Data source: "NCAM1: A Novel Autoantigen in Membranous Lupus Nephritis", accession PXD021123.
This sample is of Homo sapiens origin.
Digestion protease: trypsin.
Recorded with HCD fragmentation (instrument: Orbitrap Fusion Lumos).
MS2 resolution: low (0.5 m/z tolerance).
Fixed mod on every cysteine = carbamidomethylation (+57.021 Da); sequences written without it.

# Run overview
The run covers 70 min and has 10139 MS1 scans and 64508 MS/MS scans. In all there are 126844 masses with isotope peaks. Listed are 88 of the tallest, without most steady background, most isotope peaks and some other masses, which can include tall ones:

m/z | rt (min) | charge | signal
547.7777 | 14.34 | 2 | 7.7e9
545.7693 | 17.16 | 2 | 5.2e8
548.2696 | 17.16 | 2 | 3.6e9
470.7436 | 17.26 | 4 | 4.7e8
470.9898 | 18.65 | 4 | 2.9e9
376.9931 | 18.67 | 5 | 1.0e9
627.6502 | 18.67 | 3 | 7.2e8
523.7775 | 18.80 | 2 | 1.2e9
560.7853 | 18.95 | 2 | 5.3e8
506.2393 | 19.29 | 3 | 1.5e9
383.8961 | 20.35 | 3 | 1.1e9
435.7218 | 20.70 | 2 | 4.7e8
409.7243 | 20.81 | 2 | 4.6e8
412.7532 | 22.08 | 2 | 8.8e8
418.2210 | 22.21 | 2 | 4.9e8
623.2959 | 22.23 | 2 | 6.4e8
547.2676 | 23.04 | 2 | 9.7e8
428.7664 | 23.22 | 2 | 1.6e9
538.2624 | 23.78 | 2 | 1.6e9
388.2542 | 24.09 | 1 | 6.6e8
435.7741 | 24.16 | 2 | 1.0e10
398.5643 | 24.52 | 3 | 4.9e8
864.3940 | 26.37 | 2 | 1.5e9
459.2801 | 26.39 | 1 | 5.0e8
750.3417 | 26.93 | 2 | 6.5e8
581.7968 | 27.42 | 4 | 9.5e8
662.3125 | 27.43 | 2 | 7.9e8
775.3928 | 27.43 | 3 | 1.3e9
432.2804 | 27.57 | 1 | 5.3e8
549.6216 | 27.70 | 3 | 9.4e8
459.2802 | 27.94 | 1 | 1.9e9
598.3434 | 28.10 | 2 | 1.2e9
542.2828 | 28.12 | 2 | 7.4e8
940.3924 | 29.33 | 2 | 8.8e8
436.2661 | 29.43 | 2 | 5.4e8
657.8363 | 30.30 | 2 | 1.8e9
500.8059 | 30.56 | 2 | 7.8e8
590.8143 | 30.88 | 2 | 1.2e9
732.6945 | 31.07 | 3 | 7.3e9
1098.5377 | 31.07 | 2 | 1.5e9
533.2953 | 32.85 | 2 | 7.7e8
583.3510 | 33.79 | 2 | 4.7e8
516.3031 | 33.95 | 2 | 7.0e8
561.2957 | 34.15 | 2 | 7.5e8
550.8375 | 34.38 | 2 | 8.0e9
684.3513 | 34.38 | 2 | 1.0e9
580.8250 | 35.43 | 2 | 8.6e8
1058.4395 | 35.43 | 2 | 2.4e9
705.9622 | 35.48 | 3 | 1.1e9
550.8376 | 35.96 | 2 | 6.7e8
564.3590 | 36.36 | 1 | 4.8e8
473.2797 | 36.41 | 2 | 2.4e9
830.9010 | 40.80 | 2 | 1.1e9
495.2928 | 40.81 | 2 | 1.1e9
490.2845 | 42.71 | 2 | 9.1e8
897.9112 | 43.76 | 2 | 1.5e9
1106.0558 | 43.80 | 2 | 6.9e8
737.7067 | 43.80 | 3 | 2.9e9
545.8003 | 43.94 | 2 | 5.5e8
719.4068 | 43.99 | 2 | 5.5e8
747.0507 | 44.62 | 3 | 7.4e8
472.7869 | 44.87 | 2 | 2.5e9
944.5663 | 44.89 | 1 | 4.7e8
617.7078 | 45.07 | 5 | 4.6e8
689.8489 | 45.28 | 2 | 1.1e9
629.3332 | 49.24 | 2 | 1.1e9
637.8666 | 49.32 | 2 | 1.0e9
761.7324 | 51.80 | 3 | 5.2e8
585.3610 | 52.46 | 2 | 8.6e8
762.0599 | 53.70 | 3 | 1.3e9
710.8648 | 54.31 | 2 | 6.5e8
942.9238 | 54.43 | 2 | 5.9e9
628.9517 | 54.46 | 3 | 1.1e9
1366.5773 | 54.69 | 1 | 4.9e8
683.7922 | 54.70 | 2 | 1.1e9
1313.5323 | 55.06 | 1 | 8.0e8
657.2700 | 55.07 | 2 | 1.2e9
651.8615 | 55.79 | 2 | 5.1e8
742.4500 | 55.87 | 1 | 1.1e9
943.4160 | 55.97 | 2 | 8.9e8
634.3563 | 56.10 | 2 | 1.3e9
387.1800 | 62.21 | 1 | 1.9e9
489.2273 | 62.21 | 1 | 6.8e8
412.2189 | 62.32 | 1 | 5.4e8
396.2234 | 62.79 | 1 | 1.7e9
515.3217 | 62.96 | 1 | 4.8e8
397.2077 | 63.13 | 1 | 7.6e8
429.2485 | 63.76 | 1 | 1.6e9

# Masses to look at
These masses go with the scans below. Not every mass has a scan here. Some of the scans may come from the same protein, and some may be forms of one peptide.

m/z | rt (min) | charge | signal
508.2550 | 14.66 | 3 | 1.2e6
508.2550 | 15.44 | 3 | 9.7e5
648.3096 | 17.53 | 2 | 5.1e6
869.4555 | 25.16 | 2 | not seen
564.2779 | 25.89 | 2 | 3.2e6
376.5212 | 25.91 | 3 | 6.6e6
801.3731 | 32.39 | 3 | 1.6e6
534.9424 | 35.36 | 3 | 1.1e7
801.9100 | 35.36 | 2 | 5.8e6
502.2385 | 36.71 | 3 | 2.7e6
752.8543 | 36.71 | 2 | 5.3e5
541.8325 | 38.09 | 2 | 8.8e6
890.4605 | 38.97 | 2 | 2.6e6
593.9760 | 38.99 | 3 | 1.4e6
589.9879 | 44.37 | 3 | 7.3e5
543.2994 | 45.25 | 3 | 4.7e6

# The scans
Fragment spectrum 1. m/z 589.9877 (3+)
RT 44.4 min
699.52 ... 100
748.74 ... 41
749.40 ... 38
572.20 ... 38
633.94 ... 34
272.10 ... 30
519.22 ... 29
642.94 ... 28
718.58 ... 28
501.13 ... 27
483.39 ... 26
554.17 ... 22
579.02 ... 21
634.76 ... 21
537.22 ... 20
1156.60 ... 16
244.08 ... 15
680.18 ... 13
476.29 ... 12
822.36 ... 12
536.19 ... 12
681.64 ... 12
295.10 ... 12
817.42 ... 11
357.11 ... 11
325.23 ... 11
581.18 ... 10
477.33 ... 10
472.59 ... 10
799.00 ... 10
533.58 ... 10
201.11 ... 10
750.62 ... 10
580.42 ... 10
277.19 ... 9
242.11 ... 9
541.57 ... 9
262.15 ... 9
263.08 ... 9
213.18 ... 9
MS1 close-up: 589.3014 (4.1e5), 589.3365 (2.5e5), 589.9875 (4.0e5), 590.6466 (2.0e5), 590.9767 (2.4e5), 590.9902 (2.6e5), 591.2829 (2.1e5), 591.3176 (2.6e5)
Ions assigned:
262.15	y2 +TK[+14.0157]
476.29	y4 +TL
817.42	y7 +VIE
1156.60	y10 +SDH
579.02	y10^2
642.94	y11^2 +Q
699.52	y12^2 +L
748.74	y13^2 +V
272.10	b3 +GDV
633.94	y11-H2O^2
244.08	a3
Proposed peptide: GDVVLQSDHVIETLTK[+14.0157]
Estimated confidence: unlikely
Protein: Unconventional myosin-Ic (MYO1C, O00159), if the peptide is right

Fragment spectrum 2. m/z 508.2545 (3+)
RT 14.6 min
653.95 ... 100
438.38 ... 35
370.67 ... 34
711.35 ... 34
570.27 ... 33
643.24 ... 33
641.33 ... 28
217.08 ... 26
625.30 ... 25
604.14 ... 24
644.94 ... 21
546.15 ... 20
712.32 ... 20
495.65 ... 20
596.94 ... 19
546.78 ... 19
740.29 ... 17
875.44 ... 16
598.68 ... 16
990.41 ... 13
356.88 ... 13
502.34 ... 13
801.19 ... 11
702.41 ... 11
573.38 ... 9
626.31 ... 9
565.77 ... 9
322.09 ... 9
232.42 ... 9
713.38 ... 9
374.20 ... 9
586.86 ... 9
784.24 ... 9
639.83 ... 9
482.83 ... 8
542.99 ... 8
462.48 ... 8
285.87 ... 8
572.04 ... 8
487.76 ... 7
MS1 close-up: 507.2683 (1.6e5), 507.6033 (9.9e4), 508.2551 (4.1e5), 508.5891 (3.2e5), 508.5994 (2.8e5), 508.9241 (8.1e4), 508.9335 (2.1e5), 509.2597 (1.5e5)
Ions assigned:
374.20	y3 +K[+14.0157]GR
570.27	y5 +PV
285.87	y5^2
641.33	y6 +A
356.88	y7^2 +A
875.44	y8 +Y
438.38	y8^2
990.41	y9 +D
495.65	y9^2
546.15	y10^2 +T
596.94	y11^2 +T
625.30	y12^2 +G
653.95	y13^2 +G
711.35	y14^2 +D
217.08	b2 +TD
644.94	y13-H2O^2
702.41	y14-H2O^2
502.34	precursor-H2O^3
Proposed peptide: TDGGTTDYAAPVK[+14.0157]GR
Estimated confidence: probable
Protein: Immunoglobulin heavy variable 3-15 (IGHV3-15, A0A0B4J1V0)

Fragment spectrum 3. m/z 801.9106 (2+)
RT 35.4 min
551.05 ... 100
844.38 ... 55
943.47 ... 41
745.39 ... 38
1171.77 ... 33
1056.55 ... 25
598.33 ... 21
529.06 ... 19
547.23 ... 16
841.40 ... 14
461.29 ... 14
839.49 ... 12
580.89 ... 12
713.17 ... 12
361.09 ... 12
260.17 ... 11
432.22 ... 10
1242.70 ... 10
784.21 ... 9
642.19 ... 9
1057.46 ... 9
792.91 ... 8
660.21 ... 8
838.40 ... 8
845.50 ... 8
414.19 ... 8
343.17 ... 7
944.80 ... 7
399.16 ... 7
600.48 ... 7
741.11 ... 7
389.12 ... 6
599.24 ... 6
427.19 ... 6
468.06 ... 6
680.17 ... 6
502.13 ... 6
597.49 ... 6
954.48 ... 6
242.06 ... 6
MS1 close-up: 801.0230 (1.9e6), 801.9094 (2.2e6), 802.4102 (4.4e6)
Ions assigned:
260.17	y2 +LK
461.29	y4 +NS
598.33	y5 +H
745.39	y6 +F
844.38	y7 +V
943.47	y8 +V
1056.55	y9 +L
1171.77	y10 +D
1242.70	y11 +A
361.09	b4
432.22	b5 +A
547.23	b6 +D
660.21	b7 +L
343.17	b4-H2O
414.19	b5-H2O
642.19	b7-H2O
841.40	b9-NH3
529.06	y9^2 or b6-H2O
792.91	precursor-H2O^2
599.24	y5 M+1
845.50	y7 M+1
1057.46	y9 M+1
Proposed peptide: TGSDADLVVFHNSLK
Estimated confidence: confident
Protein: 2'-5'-oligoadenylate synthase 2 (OAS2, P29728)

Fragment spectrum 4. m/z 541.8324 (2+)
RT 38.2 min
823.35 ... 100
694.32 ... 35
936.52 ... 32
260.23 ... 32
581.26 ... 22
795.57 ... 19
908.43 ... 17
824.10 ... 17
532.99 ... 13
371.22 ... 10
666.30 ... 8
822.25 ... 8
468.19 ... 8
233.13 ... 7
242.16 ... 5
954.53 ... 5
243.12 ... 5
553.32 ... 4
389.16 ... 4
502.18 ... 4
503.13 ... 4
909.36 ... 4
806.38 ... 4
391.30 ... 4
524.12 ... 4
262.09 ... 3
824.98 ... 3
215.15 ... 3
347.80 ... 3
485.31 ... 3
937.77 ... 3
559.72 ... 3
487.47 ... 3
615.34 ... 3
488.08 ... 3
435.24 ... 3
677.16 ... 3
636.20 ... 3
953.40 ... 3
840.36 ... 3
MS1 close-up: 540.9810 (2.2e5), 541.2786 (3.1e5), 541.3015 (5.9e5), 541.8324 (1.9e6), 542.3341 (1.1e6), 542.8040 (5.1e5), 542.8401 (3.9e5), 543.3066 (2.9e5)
Ions assigned:
260.23	y2 +LK
215.15	b2 +VD
485.31	b4 +IR[+0.9840]
823.35	b7 +PQL
936.52	b8 +L
242.16	y2-H2O
581.26	y5-NH3
468.19	b4-NH3
806.38	b7-NH3
795.57	a7
908.43	a8
532.99	precursor-H2O^2
Proposed peptide: VDIR[+0.9840]PQLLK
Estimated confidence: unlikely
Alternatives: VDIRPQ[+0.9840]LLK (unlikely)
Positional isomers that this scan does not fully resolve.
Protein: Heterochromatin protein 1-binding protein 3 (HP1BP3, Q5SSJ5), if the peptide is right

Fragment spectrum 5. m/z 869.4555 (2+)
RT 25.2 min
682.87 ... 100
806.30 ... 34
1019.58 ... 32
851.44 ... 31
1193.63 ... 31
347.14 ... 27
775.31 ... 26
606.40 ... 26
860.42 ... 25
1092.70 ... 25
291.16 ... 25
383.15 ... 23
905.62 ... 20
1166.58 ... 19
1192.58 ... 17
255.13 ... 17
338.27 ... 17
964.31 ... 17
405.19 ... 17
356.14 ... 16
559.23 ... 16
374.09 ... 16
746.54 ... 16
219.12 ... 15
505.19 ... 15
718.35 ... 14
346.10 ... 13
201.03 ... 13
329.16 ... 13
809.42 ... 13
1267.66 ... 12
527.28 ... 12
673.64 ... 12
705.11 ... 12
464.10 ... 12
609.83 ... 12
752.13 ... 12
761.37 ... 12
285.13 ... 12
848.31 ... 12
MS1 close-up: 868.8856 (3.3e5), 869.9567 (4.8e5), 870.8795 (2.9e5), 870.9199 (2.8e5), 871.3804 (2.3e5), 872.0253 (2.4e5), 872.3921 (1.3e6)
Ions assigned: -
Proposed peptide: unidentified

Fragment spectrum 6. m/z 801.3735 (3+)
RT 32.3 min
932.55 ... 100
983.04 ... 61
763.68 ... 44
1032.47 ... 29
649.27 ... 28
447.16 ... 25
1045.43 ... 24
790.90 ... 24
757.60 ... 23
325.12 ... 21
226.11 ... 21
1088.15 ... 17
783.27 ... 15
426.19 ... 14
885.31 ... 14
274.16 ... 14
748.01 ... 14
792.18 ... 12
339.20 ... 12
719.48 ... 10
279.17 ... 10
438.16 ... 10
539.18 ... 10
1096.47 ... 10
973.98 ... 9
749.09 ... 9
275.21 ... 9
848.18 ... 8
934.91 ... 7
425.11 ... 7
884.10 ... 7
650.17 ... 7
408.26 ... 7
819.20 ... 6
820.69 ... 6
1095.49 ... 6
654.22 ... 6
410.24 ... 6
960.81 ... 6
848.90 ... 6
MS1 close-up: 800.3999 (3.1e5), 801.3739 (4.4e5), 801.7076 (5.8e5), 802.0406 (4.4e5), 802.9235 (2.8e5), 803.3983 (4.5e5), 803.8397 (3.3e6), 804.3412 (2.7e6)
Ions assigned:
447.16	y5
649.27	y7 +SN[+0.9840]
325.12	y7^2
885.31	y9 +HV
1045.43	y10 +C
654.22	y12^2 +YV
790.90	y15^2 +SGE
848.18	y16^2 +D
884.10	y17^2 +A
932.55	y18^2 +P
983.04	y19^2 +T
1032.47	y20^2 +V
1096.47	y21^2 +Q
763.68	y22^3 +P
339.20	b3 +IPQ
438.16	b4 +V
539.18	b5 +T
1095.49	b11
973.98	y19-H2O^2
410.24	a4
650.17	y7 M+1
Proposed peptide: IPQVTPADSGEYVCHVSN[+0.9840]GAGSR
Estimated confidence: probable
Protein: Basement membrane-specific heparan sulfate proteoglycan core protein (HSPG2, P98160)

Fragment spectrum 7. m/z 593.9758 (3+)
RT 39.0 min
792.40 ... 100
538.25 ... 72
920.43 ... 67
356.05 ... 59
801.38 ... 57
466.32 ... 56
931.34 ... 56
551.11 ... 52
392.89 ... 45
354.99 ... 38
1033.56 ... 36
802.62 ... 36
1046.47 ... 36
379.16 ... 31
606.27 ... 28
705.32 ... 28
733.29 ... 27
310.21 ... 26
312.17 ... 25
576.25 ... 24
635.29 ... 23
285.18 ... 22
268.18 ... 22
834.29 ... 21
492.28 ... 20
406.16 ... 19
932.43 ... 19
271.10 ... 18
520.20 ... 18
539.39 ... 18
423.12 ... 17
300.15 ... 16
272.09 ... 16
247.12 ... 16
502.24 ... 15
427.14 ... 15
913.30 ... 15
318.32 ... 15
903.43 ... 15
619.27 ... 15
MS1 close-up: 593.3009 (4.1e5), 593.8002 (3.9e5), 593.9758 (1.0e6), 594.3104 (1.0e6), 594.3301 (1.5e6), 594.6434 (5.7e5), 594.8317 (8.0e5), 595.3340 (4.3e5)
Ions assigned:
406.16	y4
619.27	y6 +NV
733.29	y7 +N
834.29	y8 +T
931.34	y9 +P
466.32	y9^2
1046.47	y10 +D
792.40	y15^2
423.12	b4
538.25	b5 +D
635.29	b6 +P
318.32	b6^2
520.20	b5-H2O
310.21	b3 or y6^2
539.39	b5 M+1
932.43	y9 M+1
Proposed peptide: PVILDPVDPTNNVSGDK
Estimated confidence: confident
Protein: 2'-5'-oligoadenylate synthase 2 (OAS2, P29728)

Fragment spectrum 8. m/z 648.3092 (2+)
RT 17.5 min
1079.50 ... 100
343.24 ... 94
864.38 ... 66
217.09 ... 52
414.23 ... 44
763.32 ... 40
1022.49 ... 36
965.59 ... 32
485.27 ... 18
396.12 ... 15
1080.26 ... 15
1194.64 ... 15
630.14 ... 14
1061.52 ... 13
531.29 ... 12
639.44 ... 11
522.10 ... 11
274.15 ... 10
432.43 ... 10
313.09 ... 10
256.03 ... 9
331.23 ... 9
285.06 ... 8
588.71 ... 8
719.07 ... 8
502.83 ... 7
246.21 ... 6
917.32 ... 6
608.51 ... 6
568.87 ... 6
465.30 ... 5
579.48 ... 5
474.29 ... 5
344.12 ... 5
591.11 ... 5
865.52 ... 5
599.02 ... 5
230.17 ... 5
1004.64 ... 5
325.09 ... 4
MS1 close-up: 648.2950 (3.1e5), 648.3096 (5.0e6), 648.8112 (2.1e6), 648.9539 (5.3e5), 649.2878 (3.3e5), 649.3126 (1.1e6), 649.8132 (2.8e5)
Compared with scan 2, the neutral mass is about 227.14 Da lighter. Recurring here: that scan's b2. Shifted by that mass: that scan's y5 to 343.24 (y3 here), y6 to 414.23 (y4 here), y9 to 763.32 (y7 here).
Ions assigned:
343.24	y3 +PVK
414.23	y4 +A
485.27	y5 +A
763.32	y7 +DY
864.38	y8 +T
965.59	y9 +T
1022.49	y10 +G
1079.50	y11 +G
1194.64	y12 +D
217.09	b2 +TD
274.15	b3 +G
331.23	b4 +G
474.29	y9-H2O^2
1004.64	y10-H2O
502.83	y10-H2O^2
1061.52	y11-H2O
531.29	y11-H2O^2
588.71	y12-H2O^2
256.03	b3-H2O
313.09	b4-H2O
630.14	b7-H2O
639.44	precursor-H2O^2
865.52	y8 M+1
Proposed peptide: TDGGTTDYAAPVK
Estimated confidence: confident
Protein: Immunoglobulin heavy variable 3-15 (IGHV3-15, A0A0B4J1V0)

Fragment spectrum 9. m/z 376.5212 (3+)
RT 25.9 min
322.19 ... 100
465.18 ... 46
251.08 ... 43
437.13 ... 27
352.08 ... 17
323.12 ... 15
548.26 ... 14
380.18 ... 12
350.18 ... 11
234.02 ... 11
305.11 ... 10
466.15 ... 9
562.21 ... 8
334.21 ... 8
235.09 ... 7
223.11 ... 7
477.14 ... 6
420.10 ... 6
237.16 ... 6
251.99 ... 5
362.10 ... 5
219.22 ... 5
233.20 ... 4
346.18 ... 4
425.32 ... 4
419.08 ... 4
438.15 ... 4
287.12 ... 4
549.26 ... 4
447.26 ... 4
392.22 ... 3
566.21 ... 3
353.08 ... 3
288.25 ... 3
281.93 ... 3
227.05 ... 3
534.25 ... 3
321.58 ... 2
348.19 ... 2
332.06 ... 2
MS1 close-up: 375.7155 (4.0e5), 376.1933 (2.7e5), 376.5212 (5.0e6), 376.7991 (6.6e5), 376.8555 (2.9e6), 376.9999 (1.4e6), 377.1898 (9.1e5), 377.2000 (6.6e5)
Ions assigned:
437.13	y3 +N[+0.9840]FR
566.21	y4 +E
251.08	b2 +LH
350.18	b3 +V
465.18	b4 +D
562.21	b5 +P
477.14	b8^2 +EN[+0.9840]F
305.11	y2-NH3
420.10	y3-NH3
223.11	a2
322.19	y2 or a3
438.15	y3 M+1
466.15	b4 M+1
Proposed peptide: LHVDPEN[+0.9840]FR
Estimated confidence: probable
Protein: Hemoglobin subunit beta (HBB, P68871) (or a close relative)

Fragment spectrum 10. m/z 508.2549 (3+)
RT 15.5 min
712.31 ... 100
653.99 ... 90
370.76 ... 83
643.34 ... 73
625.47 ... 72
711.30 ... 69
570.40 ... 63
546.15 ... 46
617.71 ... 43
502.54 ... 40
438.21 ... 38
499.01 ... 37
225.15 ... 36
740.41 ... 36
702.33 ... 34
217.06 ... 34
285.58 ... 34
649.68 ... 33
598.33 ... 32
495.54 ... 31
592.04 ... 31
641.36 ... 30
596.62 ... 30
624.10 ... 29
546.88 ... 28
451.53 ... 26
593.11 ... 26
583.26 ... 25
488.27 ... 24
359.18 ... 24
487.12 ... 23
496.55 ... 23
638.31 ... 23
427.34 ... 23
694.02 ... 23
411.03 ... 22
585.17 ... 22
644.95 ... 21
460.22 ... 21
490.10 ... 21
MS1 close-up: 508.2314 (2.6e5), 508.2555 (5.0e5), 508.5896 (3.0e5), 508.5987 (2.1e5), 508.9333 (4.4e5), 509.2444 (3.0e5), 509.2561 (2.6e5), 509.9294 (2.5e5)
Same precursor as scan 2. Recurring here: scan 2's y5, y6, y8^2, y10^2, y11^2, y12^2, y13^2 and y14^2.
Ions assigned:
570.40	y5
641.36	y6 +A
712.31	y7 +A
438.21	y8^2 +Y
546.15	y10^2 +TD
596.62	y11^2 +T
625.47	y12^2 +G
653.99	y13^2 +G
711.30	y14^2 +D
217.06	b2 +TD
644.95	y13-H2O^2
502.54	precursor-H2O^3
Proposed peptide: TDGGTTDYAAPVK[+14.0157]GR
Estimated confidence: probable
Protein: Immunoglobulin heavy variable 3-15 (IGHV3-15, A0A0B4J1V0)

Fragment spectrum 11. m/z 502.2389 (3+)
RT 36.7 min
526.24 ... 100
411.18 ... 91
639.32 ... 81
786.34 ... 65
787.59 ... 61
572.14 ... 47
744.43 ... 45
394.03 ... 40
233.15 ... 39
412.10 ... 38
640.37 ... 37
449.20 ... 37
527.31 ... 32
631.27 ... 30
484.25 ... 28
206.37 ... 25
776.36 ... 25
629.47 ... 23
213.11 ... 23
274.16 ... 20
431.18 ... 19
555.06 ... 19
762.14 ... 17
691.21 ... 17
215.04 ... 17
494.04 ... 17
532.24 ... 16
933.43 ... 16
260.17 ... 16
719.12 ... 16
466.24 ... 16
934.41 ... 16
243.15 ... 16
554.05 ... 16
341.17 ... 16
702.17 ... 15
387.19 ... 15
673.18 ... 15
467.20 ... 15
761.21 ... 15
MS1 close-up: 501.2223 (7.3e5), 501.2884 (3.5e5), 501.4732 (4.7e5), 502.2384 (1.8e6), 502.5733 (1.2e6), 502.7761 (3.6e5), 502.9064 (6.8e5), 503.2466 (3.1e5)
Ions assigned:
274.16	y2 +VR
411.18	y3 +H
206.37	y3^2
526.24	y4 +D
639.32	y5 +L
786.34	y6 +F
394.03	y6^2
933.43	y7 +F
673.18	y11^2
449.20	y11^3
387.19	b3 +CPE
572.14	b5 +NA
719.12	b6 +F
555.06	b5-NH3
702.17	b6-NH3
527.31	y4 M+1
640.37	y5 M+1
Proposed peptide: CPENAFFLDHVR
Estimated confidence: confident
Protein: Unconventional myosin-Ic (MYO1C, O00159)

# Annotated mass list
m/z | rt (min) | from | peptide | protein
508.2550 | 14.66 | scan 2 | TDGGTTDYAAPVK[+14.0157]GR | IGHV3-15
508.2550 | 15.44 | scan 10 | TDGGTTDYAAPVK[+14.0157]GR | IGHV3-15
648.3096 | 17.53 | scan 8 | TDGGTTDYAAPVK | IGHV3-15
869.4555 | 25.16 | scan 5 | not assigned | -
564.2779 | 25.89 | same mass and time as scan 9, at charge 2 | LHVDPEN[+0.9840]FR | HBB (or a close relative)
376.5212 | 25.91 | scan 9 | LHVDPEN[+0.9840]FR | HBB (or a close relative)
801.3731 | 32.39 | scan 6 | IPQVTPADSGEYVCHVSN[+0.9840]GAGSR | HSPG2
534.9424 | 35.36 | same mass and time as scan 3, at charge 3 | TGSDADLVVFHNSLK | OAS2
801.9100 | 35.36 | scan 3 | TGSDADLVVFHNSLK | OAS2
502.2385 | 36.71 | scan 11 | CPENAFFLDHVR | MYO1C
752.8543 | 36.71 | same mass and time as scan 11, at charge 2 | CPENAFFLDHVR | MYO1C
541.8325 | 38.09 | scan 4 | VDIR[+0.9840]PQLLK (only a guess) | HP1BP3, if the peptide is right
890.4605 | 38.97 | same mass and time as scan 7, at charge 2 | PVILDPVDPTNNVSGDK | OAS2
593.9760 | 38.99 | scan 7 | PVILDPVDPTNNVSGDK | OAS2
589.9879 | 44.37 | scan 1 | GDVVLQSDHVIETLTK[+14.0157] (only a guess) | MYO1C, if the peptide is right
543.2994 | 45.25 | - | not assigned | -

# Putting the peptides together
- Scans 2, 8 and 10: 2 peptides of Immunoglobulin heavy variable 3-15 (IGHV3-15, A0A0B4J1V0). These scans cover residues 74-88 of its 119 residues.
- Scans 3 and 7: 2 peptides of 2'-5'-oligoadenylate synthase 2 (OAS2, P29728). These scans cover residues 289-305 and 405-419 of its 719 residues.